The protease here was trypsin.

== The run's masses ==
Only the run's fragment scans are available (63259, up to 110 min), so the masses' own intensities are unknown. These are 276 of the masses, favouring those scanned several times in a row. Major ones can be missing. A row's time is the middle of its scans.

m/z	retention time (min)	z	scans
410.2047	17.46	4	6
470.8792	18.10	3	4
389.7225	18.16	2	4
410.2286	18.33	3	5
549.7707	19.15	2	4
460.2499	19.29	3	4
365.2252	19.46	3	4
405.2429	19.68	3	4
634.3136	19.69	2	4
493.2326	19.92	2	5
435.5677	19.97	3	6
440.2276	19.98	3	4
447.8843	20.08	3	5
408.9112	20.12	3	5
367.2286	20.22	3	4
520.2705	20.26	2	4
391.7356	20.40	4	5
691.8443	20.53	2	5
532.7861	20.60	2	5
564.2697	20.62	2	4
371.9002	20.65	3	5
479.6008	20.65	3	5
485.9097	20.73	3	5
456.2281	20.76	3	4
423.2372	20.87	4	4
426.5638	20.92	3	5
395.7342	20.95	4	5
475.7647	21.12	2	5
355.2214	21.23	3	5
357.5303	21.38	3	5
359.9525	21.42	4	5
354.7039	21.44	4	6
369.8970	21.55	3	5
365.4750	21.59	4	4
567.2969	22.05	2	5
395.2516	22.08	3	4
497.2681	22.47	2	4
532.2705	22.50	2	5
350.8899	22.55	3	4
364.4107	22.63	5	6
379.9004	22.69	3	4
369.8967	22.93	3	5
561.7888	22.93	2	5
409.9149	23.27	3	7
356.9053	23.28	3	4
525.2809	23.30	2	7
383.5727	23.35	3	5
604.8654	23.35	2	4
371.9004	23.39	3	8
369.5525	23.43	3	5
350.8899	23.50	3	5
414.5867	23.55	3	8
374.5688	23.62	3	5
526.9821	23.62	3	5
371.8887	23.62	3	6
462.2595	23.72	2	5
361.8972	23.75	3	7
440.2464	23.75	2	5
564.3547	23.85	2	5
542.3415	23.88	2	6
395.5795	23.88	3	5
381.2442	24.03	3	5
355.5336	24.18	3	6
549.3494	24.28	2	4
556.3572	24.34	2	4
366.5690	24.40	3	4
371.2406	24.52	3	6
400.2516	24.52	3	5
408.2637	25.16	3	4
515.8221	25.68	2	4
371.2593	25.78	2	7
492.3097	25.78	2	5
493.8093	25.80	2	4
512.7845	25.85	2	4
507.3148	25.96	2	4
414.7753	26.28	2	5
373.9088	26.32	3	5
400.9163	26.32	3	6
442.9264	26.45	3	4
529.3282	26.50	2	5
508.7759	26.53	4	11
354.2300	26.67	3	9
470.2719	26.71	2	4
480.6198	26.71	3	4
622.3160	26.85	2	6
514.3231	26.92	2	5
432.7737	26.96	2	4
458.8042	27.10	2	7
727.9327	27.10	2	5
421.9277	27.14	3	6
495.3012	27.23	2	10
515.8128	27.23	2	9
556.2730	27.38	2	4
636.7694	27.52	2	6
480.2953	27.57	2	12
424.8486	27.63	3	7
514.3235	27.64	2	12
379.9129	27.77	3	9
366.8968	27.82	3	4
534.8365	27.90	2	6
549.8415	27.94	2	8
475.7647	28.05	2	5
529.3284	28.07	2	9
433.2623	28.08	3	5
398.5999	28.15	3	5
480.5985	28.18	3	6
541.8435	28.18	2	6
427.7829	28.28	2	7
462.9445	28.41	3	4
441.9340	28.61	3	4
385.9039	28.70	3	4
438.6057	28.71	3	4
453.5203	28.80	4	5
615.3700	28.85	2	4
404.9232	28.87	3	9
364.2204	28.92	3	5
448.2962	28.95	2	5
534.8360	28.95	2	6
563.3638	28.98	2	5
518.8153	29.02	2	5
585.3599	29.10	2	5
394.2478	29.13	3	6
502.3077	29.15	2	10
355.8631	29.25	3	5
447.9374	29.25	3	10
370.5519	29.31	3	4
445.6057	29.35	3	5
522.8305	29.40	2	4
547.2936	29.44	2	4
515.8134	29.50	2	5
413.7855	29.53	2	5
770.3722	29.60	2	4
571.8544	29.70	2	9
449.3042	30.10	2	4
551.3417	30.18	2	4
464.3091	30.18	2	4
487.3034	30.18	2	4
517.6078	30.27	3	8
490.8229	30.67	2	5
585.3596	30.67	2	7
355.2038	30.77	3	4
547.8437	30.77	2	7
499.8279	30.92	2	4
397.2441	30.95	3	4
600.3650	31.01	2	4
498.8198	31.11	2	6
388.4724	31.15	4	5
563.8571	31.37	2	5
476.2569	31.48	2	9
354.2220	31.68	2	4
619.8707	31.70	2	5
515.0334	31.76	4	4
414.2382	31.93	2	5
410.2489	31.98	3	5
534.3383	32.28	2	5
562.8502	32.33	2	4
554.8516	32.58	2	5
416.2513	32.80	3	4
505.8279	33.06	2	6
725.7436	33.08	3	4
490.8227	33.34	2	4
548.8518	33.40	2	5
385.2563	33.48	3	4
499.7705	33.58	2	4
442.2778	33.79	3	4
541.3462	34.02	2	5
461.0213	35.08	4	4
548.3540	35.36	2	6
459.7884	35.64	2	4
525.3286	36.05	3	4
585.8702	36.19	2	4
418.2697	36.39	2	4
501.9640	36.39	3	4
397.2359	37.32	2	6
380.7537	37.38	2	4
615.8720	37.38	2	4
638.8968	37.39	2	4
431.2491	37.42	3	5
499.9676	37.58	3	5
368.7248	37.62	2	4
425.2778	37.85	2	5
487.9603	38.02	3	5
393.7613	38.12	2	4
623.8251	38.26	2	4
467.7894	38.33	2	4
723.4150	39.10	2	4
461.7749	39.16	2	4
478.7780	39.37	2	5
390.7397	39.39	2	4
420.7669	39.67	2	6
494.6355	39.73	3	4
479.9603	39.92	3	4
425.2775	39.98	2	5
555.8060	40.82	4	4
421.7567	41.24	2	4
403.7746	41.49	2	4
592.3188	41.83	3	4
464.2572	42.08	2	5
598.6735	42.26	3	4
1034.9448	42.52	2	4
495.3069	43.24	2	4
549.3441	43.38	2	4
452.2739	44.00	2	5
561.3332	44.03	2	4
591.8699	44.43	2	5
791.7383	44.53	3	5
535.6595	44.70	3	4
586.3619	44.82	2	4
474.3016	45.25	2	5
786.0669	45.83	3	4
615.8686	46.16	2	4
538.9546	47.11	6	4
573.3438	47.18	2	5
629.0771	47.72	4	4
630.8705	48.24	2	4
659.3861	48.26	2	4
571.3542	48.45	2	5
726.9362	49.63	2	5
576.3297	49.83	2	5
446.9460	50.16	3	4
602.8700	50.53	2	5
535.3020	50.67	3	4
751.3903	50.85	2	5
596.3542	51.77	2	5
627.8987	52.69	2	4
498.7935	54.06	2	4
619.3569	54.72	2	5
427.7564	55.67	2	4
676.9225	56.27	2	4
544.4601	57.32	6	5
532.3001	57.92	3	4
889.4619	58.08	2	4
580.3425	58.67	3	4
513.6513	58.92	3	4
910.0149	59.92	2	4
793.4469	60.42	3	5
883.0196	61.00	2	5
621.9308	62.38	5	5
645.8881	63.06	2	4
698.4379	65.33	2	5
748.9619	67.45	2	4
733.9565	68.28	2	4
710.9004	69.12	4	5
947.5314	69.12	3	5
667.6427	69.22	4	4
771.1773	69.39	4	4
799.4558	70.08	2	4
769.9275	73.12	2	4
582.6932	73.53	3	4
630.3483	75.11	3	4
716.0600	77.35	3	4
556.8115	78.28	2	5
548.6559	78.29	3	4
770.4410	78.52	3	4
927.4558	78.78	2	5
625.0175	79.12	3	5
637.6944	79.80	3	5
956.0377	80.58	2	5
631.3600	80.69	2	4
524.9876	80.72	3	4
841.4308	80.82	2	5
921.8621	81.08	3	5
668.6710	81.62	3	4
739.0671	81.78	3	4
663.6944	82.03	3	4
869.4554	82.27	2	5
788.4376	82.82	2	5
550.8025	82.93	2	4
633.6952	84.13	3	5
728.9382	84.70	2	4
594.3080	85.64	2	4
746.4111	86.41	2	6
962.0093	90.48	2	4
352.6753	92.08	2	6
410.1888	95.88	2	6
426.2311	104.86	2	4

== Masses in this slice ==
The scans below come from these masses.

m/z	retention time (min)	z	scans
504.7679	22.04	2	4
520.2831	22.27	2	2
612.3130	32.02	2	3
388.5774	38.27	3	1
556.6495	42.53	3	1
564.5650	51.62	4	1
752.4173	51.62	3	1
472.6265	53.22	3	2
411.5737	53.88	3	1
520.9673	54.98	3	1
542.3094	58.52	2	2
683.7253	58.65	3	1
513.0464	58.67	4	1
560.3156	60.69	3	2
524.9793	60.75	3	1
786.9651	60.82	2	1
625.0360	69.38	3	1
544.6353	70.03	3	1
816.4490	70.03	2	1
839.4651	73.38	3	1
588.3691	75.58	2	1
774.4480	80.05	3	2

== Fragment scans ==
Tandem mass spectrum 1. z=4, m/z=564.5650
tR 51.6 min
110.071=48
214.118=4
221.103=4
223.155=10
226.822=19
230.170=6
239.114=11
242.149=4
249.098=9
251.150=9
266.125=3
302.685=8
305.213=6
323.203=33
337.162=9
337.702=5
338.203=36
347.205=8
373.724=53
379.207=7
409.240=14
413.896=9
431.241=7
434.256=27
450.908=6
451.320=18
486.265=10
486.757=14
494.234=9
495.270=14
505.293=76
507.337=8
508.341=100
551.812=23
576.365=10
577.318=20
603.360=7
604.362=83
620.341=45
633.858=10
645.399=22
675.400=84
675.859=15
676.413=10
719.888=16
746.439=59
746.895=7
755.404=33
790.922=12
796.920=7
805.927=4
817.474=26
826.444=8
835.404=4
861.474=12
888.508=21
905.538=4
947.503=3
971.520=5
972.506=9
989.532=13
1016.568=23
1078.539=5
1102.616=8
Possible identities:
#1 [+304.2071]-EAVAAAAQHIQDTHGK[+304.2071]	high
Peak annotations:
* 451.320 = y1
* 508.341 = y2
* 645.399 = y3
* 323.203 = y3^2
* 373.724 = y4^2
* 861.474 = y5
* 431.241 = y5^2
* 989.532 = y6
* 495.270 = y6^2
* 1102.616 = y7
* 551.812 = y7^2
* 620.341 = y8^2
* 413.896 = y8^3
* 719.888 = y10^2
* 790.922 = y12^2
* 826.444 = y13^2
* 434.256 = b1
* 505.293 = b2
* 604.362 = b3
* 675.400 = b4
* 746.439 = b5
* 817.474 = b6
* 888.508 = b7
* 1016.568 = b8
* 577.318 = b9^2
* 633.858 = b10^2
* 755.404 = b12^2
* 805.927 = b13^2
* 971.520 = y6-H2O
* 972.506 = y6-NH3
* 486.265 = y6-H2O^2
* 486.757 = y6-NH3^2
* 675.859 = y9-NH3^2
* 746.895 = b12-NH3^2
* 796.920 = b13-H2O^2
* 576.365 = a3
* 214.118 = internal AAA
* 221.103 = internal TH-H2O
* 223.155 = internal HI-CO
* 239.114 = internal TH
* 242.149 = internal IQ
* 251.150 = internal HI
* 266.125 = internal QH
* 337.162 = internal AQH
* 379.207 = internal QHI
* 494.234 = internal HIQD
* 110.071 = imm(H)
* 305.213 = whole tag

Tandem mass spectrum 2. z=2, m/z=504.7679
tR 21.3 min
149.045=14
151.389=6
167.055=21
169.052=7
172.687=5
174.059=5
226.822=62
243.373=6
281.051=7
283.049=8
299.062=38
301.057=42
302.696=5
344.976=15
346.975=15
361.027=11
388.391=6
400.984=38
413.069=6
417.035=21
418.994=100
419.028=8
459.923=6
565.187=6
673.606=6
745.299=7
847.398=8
Possible identities: no reliable match

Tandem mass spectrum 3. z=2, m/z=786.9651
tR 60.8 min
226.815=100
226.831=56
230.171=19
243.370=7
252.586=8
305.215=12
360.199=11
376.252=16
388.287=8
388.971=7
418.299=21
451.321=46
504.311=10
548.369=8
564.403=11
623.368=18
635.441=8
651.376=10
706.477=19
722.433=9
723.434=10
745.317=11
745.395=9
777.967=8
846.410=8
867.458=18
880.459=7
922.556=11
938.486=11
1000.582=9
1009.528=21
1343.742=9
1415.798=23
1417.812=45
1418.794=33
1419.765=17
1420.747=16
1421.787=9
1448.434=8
Possible identities:
#1 [+304.2071]-AQFTDAAIK[+304.2071]	high
Peak annotations:
* 451.321 = y1
* 564.403 = y2
* 635.441 = y3
* 706.477 = y4
* 922.556 = y6
* 376.252 = b1
* 504.311 = b2
* 651.376 = b3
* 867.458 = b5
* 938.486 = b6
* 1009.528 = b7
* 777.967 = prec-H2O^2
* 305.215 = whole tag

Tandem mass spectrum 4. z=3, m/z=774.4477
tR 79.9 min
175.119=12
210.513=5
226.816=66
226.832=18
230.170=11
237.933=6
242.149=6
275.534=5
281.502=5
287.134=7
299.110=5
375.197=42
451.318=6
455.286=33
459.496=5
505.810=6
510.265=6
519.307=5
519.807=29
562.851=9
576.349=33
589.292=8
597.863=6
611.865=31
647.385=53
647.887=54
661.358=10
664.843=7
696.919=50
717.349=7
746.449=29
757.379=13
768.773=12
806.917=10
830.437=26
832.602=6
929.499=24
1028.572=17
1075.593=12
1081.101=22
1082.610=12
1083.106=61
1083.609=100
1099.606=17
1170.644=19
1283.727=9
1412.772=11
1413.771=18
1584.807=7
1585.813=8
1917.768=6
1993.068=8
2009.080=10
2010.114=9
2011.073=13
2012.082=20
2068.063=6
Possible identities:
#1 [+304.2071]-K[+304.2071]GDEIAAVVLQVDAER	high
Peak annotations:
* 175.119 = y1
* 375.197 = y3
* 589.292 = y5
* 717.349 = y6
* 830.437 = y7
* 929.499 = y8
* 1028.572 = y9
* 1099.606 = y10
* 1170.644 = y11
* 1283.727 = y12
* 1412.772 = y13
* 1584.807 = y15
* 455.286 = b3^2
* 519.807 = b4^2
* 576.349 = b5^2
* 611.865 = b6^2
* 647.385 = b7^2
* 696.919 = b8^2
* 746.449 = b9^2
* 287.134 = y2-NH3
* 768.773 = prec-NH3^3
* 242.149 = internal LQ
* 647.887 = b7^2 iso1
* 1413.771 = y13 iso1
* 1585.813 = y15 iso1

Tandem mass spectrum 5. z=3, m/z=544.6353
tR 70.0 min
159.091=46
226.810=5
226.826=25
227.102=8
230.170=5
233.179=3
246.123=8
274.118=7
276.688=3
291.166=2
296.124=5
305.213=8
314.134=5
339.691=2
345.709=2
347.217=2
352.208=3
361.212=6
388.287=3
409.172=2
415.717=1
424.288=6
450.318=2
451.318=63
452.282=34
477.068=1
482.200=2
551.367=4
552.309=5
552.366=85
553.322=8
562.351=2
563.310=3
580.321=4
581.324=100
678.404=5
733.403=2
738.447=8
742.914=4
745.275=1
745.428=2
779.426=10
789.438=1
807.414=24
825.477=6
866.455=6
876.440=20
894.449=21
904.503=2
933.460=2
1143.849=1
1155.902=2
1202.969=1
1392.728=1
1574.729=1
Possible identities:
#1 [+304.2071]-FEPESWTK[+304.2071]	high
Peak annotations:
* 451.318 = y1
* 552.366 = y2
* 276.688 = y2^2
* 738.447 = y3
* 825.477 = y4
* 452.282 = b1
* 581.324 = b2
* 807.414 = b4
* 894.449 = b5
* 361.212 = y3-NH3^2
* 563.310 = b2-H2O
* 876.440 = b5-H2O
* 424.288 = a1
* 779.426 = a4
* 866.455 = a5
* 227.102 = internal EP
* 246.123 = internal SW-CO
* 274.118 = internal SW
* 296.124 = internal PES-H2O
* 314.134 = internal PES
* 159.091 = imm(W)
* 305.213 = whole tag

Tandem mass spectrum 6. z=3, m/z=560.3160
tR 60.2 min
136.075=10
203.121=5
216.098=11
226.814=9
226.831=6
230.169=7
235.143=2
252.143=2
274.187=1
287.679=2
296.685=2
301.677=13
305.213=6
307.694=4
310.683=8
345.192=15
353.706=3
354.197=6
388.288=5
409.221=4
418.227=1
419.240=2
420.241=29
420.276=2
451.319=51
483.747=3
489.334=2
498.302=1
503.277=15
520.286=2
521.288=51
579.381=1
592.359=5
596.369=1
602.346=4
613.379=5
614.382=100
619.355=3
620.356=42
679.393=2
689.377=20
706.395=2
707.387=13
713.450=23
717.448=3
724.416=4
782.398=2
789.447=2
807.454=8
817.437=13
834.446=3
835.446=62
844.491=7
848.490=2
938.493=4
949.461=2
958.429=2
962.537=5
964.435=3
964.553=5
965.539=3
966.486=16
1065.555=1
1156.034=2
Possible identities:
#1 [+304.2071]-N[+0.9840]TVSQMVYK[+304.2071]	high
Peak annotations:
* 451.319 = y1
* 614.382 = y2
* 307.694 = y2^2
* 713.450 = y3
* 844.491 = y4
* 420.241 = b1
* 521.288 = b2
* 620.356 = b3
* 707.387 = b4
* 835.446 = b5
* 966.486 = b6
* 1065.555 = b7
* 596.369 = y2-H2O
* 503.277 = b2-H2O
* 602.346 = b3-H2O
* 689.377 = b4-H2O
* 817.437 = b5-H2O
* 949.461 = b6-NH3
* 592.359 = a3
* 679.393 = a4
* 807.454 = a5
* 938.493 = a6
* 216.098 = internal SQ
* 136.075 = imm(Y)
* 305.213 = whole tag

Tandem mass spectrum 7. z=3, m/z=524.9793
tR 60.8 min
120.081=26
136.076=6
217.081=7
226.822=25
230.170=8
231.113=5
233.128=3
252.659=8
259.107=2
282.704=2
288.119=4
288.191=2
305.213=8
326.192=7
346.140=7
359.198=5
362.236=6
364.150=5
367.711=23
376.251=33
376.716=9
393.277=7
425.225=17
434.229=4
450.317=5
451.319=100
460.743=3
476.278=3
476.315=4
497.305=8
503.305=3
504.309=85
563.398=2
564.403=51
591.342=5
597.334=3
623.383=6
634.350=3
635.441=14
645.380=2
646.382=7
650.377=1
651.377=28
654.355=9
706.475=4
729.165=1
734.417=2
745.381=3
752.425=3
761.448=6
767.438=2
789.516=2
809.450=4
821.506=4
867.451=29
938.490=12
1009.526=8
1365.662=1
Same neutral mass as scan 3, at another charge and at about the same time. Recurring here: scan 3's b3, b5, b6, b7, y1, y2, y3 and y4.
Possible identities:
#1 [+304.2071]-AQFTDAAIK[+304.2071]	high
Peak annotations:
* 451.319 = y1
* 564.403 = y2
* 282.704 = y2^2
* 635.441 = y3
* 706.475 = y4
* 821.506 = y5
* 376.251 = b1
* 504.309 = b2
* 651.377 = b3
* 752.425 = b4
* 867.451 = b5
* 938.490 = b6
* 1009.526 = b7
* 634.350 = b3-NH3
* 734.417 = b4-H2O
* 476.315 = a2
* 623.383 = a3
* 217.081 = internal TD
* 288.119 = internal TDA
* 346.140 = internal FTD-H2O
* 364.150 = internal FTD
* 120.081 = imm(F)
* 305.213 = whole tag
Likely interfering peptide: [+304.2071]-GNIGYIGPVPER (3+), giving b2 476.278, y5 597.334, b4 646.382, y6 654.355, y7 767.438, b5 809.450

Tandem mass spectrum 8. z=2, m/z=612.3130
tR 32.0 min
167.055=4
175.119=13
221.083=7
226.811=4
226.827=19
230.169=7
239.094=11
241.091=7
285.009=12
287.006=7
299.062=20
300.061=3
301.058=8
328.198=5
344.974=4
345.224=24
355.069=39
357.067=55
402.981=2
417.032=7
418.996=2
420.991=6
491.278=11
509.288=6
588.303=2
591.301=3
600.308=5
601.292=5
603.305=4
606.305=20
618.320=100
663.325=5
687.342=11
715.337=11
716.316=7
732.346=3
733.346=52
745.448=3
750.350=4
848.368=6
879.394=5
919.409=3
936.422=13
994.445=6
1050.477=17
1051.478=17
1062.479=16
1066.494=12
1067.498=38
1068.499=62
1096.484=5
Possible identities:
#1 [+304.2071]-ADN[+0.9840]GSEGLR	high
Peak annotations:
* 175.119 = y1
* 345.224 = y3
* 618.320 = y6
* 733.346 = y7
* 848.368 = y8
* 491.278 = b2
* 606.305 = b3
* 663.325 = b4
* 879.394 = b6
* 936.422 = b7
* 328.198 = y3-NH3
* 600.308 = y6-H2O
* 601.292 = y6-NH3
* 715.337 = y7-H2O
* 716.316 = y7-NH3
* 732.346 = b5-H2O
* 603.305 = prec-H2O^2

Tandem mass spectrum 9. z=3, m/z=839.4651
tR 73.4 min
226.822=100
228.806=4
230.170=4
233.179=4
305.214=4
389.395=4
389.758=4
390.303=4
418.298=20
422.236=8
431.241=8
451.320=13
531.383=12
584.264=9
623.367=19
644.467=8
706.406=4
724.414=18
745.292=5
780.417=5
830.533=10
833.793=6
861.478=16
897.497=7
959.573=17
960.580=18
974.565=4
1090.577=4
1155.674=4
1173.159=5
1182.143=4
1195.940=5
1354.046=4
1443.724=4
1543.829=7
Possible identities:
#1 [+304.2071]-ILLADEPSGNLDIHTGDK[+304.2071]	high
Peak annotations:
* 451.320 = y1
* 623.367 = y3
* 724.414 = y4
* 861.478 = y5
* 431.241 = y5^2
* 974.565 = y6
* 418.298 = b1
* 531.383 = b2
* 644.467 = b3
* 830.533 = b5
* 959.573 = b6
* 706.406 = y4-H2O
* 422.236 = y5-H2O^2
* 390.303 = a1
* 833.793 = prec-NH3^3
* 584.264 = internal PSGNLD
* 305.214 = whole tag
* 960.580 = b6 iso1

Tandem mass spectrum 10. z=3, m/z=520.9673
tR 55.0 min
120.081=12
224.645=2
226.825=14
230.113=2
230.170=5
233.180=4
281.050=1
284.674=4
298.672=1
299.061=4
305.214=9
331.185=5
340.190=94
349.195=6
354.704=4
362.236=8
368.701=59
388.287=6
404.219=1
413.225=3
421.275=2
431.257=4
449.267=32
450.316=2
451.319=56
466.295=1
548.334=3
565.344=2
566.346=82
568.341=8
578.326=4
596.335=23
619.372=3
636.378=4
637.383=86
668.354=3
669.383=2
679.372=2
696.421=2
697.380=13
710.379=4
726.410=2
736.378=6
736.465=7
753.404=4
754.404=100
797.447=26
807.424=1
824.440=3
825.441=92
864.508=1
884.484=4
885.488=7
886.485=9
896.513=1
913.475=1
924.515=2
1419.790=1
Possible identities:
#1 [+304.2071]-GSFTGAVADK[+304.2071]	high
Peak annotations:
* 451.319 = y1
* 566.346 = y2
* 637.383 = y3
* 864.508 = y6
* 362.236 = b1
* 449.267 = b2
* 596.335 = b3
* 697.380 = b4
* 754.404 = b5
* 825.441 = b6
* 924.515 = b7
* 548.334 = y2-H2O
* 619.372 = y3-H2O
* 431.257 = b2-H2O
* 578.326 = b3-H2O
* 679.372 = b4-H2O
* 807.424 = b6-H2O
* 421.275 = a2
* 568.341 = a3
* 669.383 = a4
* 726.410 = a5
* 797.447 = a6
* 896.513 = a7
* 230.113 = internal TGA
* 120.081 = imm(F)
* 305.214 = whole tag

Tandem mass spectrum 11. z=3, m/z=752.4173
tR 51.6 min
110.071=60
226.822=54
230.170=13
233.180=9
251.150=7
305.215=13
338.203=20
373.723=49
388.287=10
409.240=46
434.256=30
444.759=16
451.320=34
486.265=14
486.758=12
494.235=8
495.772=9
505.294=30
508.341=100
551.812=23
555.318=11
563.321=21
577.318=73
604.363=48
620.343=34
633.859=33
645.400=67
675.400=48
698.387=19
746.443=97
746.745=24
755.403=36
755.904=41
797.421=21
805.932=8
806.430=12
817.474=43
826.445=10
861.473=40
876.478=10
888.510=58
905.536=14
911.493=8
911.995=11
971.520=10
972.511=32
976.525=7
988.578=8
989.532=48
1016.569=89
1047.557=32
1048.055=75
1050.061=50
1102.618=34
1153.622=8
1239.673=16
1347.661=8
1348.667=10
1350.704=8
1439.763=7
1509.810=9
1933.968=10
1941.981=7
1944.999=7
The same neutral mass as scan 1, in a different charge state and at about the same time. Recurring here: scan 1's y2, y3, y5, y6, y7, y7^2, y8^2 and y13^2.
Possible identities:
#1 [+304.2071]-EAVAAAAQHIQDTHGK[+304.2071]	high
Peak annotations:
* 451.320 = y1
* 508.341 = y2
* 645.400 = y3
* 861.473 = y5
* 989.532 = y6
* 1102.618 = y7
* 551.812 = y7^2
* 1239.673 = y8
* 620.343 = y8^2
* 826.445 = y13^2
* 911.493 = y15^2
* 434.256 = b1
* 505.294 = b2
* 604.363 = b3
* 675.400 = b4
* 746.443 = b5
* 817.474 = b6
* 888.510 = b7
* 1016.569 = b8
* 1153.622 = b9
* 577.318 = b9^2
* 633.859 = b10^2
* 1509.810 = b12
* 755.403 = b12^2
* 805.932 = b13^2
* 971.520 = y6-H2O
* 972.511 = y6-NH3
* 486.265 = y6-H2O^2
* 486.758 = y6-NH3^2
* 1350.704 = y9-NH3
* 797.421 = b13-NH3^2
* 988.578 = a8
* 746.745 = prec-NH3^3
* 251.150 = internal HI
* 494.235 = internal HIQD
* 110.071 = imm(H)
* 305.215 = whole tag
* 755.904 = b12^2 iso1
* 806.430 = b13^2 iso1
* 911.995 = y15^2 iso1

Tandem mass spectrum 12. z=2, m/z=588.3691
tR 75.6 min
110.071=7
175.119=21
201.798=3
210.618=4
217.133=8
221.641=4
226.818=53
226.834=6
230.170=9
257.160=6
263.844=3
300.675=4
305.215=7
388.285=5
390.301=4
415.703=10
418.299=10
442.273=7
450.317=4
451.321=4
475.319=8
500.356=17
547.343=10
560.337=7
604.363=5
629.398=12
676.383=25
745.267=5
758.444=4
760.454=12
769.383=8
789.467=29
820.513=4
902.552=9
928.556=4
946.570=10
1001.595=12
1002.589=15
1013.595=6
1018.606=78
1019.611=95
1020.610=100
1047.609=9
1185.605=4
Possible identities:
#1 [+304.2071]-LEELIVR	high
Peak annotations:
* 175.119 = y1
* 500.356 = y4
* 629.398 = y5
* 758.444 = y6
* 418.299 = b1
* 547.343 = b2
* 676.383 = b3
* 789.467 = b4
* 902.552 = b5
* 257.160 = y2-NH3
* 390.301 = a1
* 305.215 = whole tag

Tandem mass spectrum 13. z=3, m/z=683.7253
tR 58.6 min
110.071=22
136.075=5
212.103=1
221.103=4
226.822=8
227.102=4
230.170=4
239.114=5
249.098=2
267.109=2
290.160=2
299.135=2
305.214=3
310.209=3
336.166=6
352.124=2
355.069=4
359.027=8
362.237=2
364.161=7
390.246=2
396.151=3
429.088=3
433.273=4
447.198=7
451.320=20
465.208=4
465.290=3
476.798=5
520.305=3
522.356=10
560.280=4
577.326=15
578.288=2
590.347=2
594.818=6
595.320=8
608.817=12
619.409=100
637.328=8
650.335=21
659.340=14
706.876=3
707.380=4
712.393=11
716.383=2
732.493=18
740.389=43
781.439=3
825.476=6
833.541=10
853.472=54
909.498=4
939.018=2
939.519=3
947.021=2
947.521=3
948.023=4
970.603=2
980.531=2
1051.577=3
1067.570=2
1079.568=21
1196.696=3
Possible identities:
#1 [+304.2071]-GASGYLPEHTLPAK[+304.2071]	high
Peak annotations:
* 451.320 = y1
* 522.356 = y2
* 619.409 = y3
* 310.209 = y3^2
* 732.493 = y4
* 833.541 = y5
* 970.603 = y6
* 1196.696 = y8
* 362.237 = b1
* 433.273 = b2
* 520.305 = b3
* 577.326 = b4
* 740.389 = b5
* 853.472 = b6
* 1079.568 = b8
* 608.817 = b9^2
* 659.340 = b10^2
* 476.798 = y6-H2O^2
* 650.335 = b10-H2O^2
* 706.876 = b11-H2O^2
* 712.393 = a5
* 825.476 = a6
* 1051.577 = a8
* 221.103 = internal HT-H2O
* 227.102 = internal PE
* 239.114 = internal HT
* 249.098 = internal EH-H2O
* 267.109 = internal EH
* 364.161 = internal PEH
* 465.208 = internal PEHT
* 110.071 = imm(H)
* 136.075 = imm(Y)
* 305.214 = whole tag
* 707.380 = b11-H2O^2 iso1

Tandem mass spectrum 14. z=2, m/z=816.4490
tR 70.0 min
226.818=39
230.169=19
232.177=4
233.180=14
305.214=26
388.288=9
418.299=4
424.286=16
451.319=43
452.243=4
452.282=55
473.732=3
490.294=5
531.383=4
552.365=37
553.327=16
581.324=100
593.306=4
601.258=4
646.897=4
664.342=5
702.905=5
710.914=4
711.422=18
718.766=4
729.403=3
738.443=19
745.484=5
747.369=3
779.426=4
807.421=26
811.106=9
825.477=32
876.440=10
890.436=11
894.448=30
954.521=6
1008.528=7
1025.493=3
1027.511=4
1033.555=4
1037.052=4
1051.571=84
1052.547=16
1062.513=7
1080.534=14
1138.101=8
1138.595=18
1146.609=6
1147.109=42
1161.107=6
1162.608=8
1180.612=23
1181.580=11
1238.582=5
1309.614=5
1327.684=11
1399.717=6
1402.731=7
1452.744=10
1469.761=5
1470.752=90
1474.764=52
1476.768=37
The same neutral mass as scan 5, at another charge and at about the same time. Shared peaks include that scan's b1, b2, b4, b5, y1, y2, y3 and y4.
Possible identities:
#1 [+304.2071]-FEPESWTK[+304.2071]	high
Peak annotations:
* 451.319 = y1
* 552.365 = y2
* 738.443 = y3
* 825.477 = y4
* 954.521 = y5
* 1051.571 = y6
* 1180.612 = y7
* 452.282 = b1
* 581.324 = b2
* 807.421 = b4
* 894.448 = b5
* 1080.534 = b6
* 1181.580 = b7
* 1033.555 = y6-H2O
* 1162.608 = y7-H2O
* 876.440 = b5-H2O
* 1062.513 = b6-H2O
* 424.286 = a1
* 553.327 = a2
* 779.426 = a4
* 601.258 = internal PESWT
* 305.214 = whole tag

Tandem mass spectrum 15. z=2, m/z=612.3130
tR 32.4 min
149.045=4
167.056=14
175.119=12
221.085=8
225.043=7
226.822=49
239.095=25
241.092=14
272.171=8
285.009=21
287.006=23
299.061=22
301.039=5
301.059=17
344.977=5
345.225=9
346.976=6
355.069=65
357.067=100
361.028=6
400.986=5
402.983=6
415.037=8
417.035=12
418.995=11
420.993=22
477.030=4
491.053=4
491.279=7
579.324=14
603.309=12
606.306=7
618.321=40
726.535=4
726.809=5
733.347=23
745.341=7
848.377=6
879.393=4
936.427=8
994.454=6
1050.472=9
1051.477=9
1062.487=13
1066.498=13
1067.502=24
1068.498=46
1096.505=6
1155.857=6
The same precursor as scan 8 and at about the same time. Shared peaks include that scan's b3, b6, b7, y1, y3, y6, y7 and y8.
Possible identities:
#1 [+304.2071]-ADN[+0.9840]GSEGLR	high
Peak annotations:
* 175.119 = y1
* 345.225 = y3
* 618.321 = y6
* 733.347 = y7
* 848.377 = y8
* 491.279 = b2
* 606.306 = b3
* 879.393 = b6
* 936.427 = b7
* 603.309 = prec-H2O^2

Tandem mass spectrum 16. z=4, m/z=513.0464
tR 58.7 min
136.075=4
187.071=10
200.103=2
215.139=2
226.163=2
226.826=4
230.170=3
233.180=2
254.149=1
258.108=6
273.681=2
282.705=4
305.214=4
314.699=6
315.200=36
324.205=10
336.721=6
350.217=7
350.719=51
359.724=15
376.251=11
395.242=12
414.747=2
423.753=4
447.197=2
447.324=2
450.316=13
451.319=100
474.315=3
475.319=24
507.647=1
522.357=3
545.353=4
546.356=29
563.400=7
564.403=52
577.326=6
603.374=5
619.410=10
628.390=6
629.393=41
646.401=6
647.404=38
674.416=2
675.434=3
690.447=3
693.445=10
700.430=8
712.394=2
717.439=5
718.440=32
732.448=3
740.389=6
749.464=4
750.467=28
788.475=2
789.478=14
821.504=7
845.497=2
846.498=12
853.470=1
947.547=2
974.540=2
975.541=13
Same neutral mass as scan 13, in a different charge state and at about the same time. Recurring here: that scan's b4, b5, b6, y1, y2 and y3.
Possible identities:
#1 [+304.2071]-GASGYLPEHTLPAK[+304.2071]	high
Peak annotations:
* 451.319 = y1
* 226.163 = y1^2
* 522.357 = y2
* 619.410 = y3
* 324.205 = y6^3
* 577.326 = b4
* 740.389 = b5
* 853.470 = b6
* 712.394 = a5
* 136.075 = imm(Y)
* 305.214 = whole tag
Likely interfering peptide: [+304.2071]-AVATAAGELK[+304.2071] (3+), giving b2 475.319, b3 546.356, y2 564.403, b4 647.404, y3 693.445, b5 718.440, y4 750.467, b6 789.478, y5 821.504, b7 846.498, b8 975.541

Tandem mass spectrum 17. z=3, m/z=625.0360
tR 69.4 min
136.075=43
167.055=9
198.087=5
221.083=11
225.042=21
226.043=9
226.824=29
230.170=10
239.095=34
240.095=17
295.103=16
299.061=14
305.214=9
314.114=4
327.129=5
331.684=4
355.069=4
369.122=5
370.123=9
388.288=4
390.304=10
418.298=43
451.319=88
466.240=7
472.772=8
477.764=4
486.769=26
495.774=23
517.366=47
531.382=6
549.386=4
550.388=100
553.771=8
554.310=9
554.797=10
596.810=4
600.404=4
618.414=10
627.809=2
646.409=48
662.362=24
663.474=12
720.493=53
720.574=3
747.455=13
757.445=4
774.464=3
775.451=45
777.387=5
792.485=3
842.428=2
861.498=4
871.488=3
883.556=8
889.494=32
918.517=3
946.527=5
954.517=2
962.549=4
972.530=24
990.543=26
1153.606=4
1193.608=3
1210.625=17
Possible identities:
#1 [+304.2071]-IVEENTYGIVK[+304.2071]	high
Peak annotations:
* 451.319 = y1
* 550.388 = y2
* 663.474 = y3
* 720.493 = y4
* 883.556 = y5
* 418.298 = b1
* 517.366 = b2
* 646.409 = b3
* 775.451 = b4
* 889.494 = b5
* 990.543 = b6
* 1153.606 = b7
* 1210.625 = b8
* 757.445 = b4-H2O
* 871.488 = b5-H2O
* 972.530 = b6-H2O
* 1193.608 = b8-NH3
* 390.304 = a1
* 618.414 = a3
* 747.455 = a4
* 861.498 = a5
* 962.549 = a6
* 136.075 = imm(Y)
* 305.214 = whole tag

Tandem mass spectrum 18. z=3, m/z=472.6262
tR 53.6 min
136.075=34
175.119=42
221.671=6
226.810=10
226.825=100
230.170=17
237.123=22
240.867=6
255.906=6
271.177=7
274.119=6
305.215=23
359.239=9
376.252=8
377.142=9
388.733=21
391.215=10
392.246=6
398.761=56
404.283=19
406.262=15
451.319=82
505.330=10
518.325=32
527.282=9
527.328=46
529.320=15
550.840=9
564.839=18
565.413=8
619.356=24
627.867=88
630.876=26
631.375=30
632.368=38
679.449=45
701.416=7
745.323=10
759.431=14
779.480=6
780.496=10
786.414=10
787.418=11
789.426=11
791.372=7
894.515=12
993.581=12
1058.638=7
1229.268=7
Possible identities:
#1 [+304.2071]-TVDRLPAALR	high
Peak annotations:
* 175.119 = y1
* 359.239 = y3
* 527.328 = y5
* 398.761 = y7^2
* 406.262 = b1
* 505.330 = b2
* 388.733 = b4^2
* 529.320 = b7^2
* 564.839 = b8^2
* 271.177 = y2-NH3
* 894.515 = y8-NH3
* 993.581 = y9-NH3
* 759.431 = b4-NH3
* 305.215 = whole tag

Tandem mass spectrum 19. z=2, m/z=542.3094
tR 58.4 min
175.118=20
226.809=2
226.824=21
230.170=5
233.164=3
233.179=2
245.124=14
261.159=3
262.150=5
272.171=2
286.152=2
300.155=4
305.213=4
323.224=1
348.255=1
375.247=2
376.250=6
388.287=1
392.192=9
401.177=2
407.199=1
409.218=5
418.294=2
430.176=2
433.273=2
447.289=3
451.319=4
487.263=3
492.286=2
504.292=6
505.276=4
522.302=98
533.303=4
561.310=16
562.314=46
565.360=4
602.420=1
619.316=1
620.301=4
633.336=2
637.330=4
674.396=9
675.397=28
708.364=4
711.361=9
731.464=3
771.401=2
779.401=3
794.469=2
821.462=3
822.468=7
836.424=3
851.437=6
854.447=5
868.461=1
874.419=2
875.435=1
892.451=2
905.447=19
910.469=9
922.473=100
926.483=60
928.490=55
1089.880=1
Possible identities:
#1 [+304.2071]-AADLFSR	high
Peak annotations:
* 175.118 = y1
* 262.150 = y2
* 409.218 = y3
* 522.302 = y4
* 637.330 = y5
* 708.364 = y6
* 376.250 = b1
* 447.289 = b2
* 562.314 = b3
* 675.397 = b4
* 822.468 = b5
* 245.124 = y2-NH3
* 392.192 = y3-NH3
* 504.292 = y4-H2O
* 505.276 = y4-NH3
* 619.316 = y5-H2O
* 620.301 = y5-NH3
* 348.255 = a1
* 794.469 = a5
* 533.303 = prec-H2O^2
* 233.164 = internal LF-CO
* 261.159 = internal LF
* 300.155 = internal ADL
* 305.213 = whole tag

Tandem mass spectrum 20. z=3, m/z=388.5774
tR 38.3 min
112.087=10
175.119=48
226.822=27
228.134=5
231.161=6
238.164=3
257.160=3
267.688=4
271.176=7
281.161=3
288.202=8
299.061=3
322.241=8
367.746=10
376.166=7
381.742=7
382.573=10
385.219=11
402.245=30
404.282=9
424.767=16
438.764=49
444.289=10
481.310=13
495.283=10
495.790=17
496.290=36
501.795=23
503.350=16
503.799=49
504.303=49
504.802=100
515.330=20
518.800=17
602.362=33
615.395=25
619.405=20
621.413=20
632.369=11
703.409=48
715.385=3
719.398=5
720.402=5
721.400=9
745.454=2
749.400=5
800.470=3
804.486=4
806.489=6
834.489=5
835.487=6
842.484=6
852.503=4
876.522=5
Possible identities:
#1 [+304.2071]-RTSLNLR	high
Peak annotations:
* 175.119 = y1
* 288.202 = y2
* 402.245 = y3
* 515.330 = y4
* 602.362 = y5
* 703.409 = y6
* 231.161 = b1^2
* 381.742 = b4^2
* 876.522 = b5
* 438.764 = b5^2
* 271.176 = y2-NH3
* 385.219 = y3-NH3
* 632.369 = b3-NH3
* 745.454 = b4-NH3
* 382.573 = prec-H2O^3
* 112.087 = imm(R-NH3)

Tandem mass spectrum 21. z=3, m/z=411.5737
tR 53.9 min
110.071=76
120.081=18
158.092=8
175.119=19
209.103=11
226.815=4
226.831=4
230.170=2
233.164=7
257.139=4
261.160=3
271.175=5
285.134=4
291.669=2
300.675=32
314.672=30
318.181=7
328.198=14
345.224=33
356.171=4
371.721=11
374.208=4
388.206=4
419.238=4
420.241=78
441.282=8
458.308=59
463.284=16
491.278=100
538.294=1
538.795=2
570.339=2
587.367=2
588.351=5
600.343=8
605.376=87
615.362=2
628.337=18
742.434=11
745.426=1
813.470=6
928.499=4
Possible identities:
#1 [+304.2071]-DAHFIGLR	high
Peak annotations:
* 175.119 = y1
* 345.224 = y3
* 458.308 = y4
* 605.376 = y5
* 742.434 = y6
* 371.721 = y6^2
* 813.470 = y7
* 420.241 = b1
* 491.278 = b2
* 628.337 = b3
* 314.672 = b3^2
* 388.206 = b4^2
* 158.092 = y1-NH3
* 271.175 = y2-NH3
* 328.198 = y3-NH3
* 441.282 = y4-NH3
* 588.351 = y5-NH3
* 463.284 = a2
* 600.343 = a3
* 209.103 = internal AH
* 233.164 = internal FI-CO
* 257.139 = internal HF-CO
* 261.160 = internal FI
* 285.134 = internal HF
* 318.181 = internal FIG
* 356.171 = internal AHF
* 110.071 = imm(H)
* 120.081 = imm(F)

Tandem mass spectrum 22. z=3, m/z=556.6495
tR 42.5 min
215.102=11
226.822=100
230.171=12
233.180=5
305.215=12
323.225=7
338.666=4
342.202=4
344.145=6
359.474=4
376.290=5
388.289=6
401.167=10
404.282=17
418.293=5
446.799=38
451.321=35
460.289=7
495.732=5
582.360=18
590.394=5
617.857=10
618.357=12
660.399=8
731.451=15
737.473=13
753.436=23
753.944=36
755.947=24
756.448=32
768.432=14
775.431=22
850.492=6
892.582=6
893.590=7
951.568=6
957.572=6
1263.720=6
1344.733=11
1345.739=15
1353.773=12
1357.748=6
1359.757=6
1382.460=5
Possible identities: unknown

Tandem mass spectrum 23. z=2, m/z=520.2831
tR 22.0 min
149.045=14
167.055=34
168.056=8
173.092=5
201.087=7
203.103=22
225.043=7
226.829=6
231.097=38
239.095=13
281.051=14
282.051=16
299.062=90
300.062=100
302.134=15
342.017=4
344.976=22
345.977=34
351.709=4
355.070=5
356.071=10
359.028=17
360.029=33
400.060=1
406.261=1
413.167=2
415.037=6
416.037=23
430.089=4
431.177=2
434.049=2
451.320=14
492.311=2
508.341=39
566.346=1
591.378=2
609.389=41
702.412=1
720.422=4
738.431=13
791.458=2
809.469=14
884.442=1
Possible identities:
#1 TEAETGK[+304.2071]	high
Peak annotations:
* 451.320 = y1
* 508.341 = y2
* 609.389 = y3
* 738.431 = y4
* 809.469 = y5
* 231.097 = b2
* 302.134 = b3
* 431.177 = b4
* 591.378 = y3-H2O
* 720.422 = y4-H2O
* 791.458 = y5-H2O
* 413.167 = b4-H2O
* 203.103 = a2

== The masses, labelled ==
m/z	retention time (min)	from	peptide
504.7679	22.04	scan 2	not assigned
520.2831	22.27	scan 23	TEAETGK[+304.2071]
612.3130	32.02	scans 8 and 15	[+304.2071]-ADN[+0.9840]GSEGLR
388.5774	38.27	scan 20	[+304.2071]-RTSLNLR
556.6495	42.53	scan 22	not assigned
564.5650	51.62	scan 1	[+304.2071]-EAVAAAAQHIQDTHGK[+304.2071]
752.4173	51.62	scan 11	[+304.2071]-EAVAAAAQHIQDTHGK[+304.2071]
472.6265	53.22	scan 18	[+304.2071]-TVDRLPAALR
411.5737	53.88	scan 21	[+304.2071]-DAHFIGLR
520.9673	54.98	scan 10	[+304.2071]-GSFTGAVADK[+304.2071]
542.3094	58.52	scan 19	[+304.2071]-AADLFSR
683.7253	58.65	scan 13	[+304.2071]-GASGYLPEHTLPAK[+304.2071]
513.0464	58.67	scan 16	[+304.2071]-GASGYLPEHTLPAK[+304.2071]
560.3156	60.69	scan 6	[+304.2071]-N[+0.9840]TVSQMVYK[+304.2071]
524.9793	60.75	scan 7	[+304.2071]-AQFTDAAIK[+304.2071]
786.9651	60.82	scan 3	[+304.2071]-AQFTDAAIK[+304.2071]
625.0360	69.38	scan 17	[+304.2071]-IVEENTYGIVK[+304.2071]
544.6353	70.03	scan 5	[+304.2071]-FEPESWTK[+304.2071]
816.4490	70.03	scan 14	[+304.2071]-FEPESWTK[+304.2071]
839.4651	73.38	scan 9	[+304.2071]-ILLADEPSGNLDIHTGDK[+304.2071]
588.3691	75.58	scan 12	[+304.2071]-LEELIVR
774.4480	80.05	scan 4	[+304.2071]-K[+304.2071]GDEIAAVVLQVDAER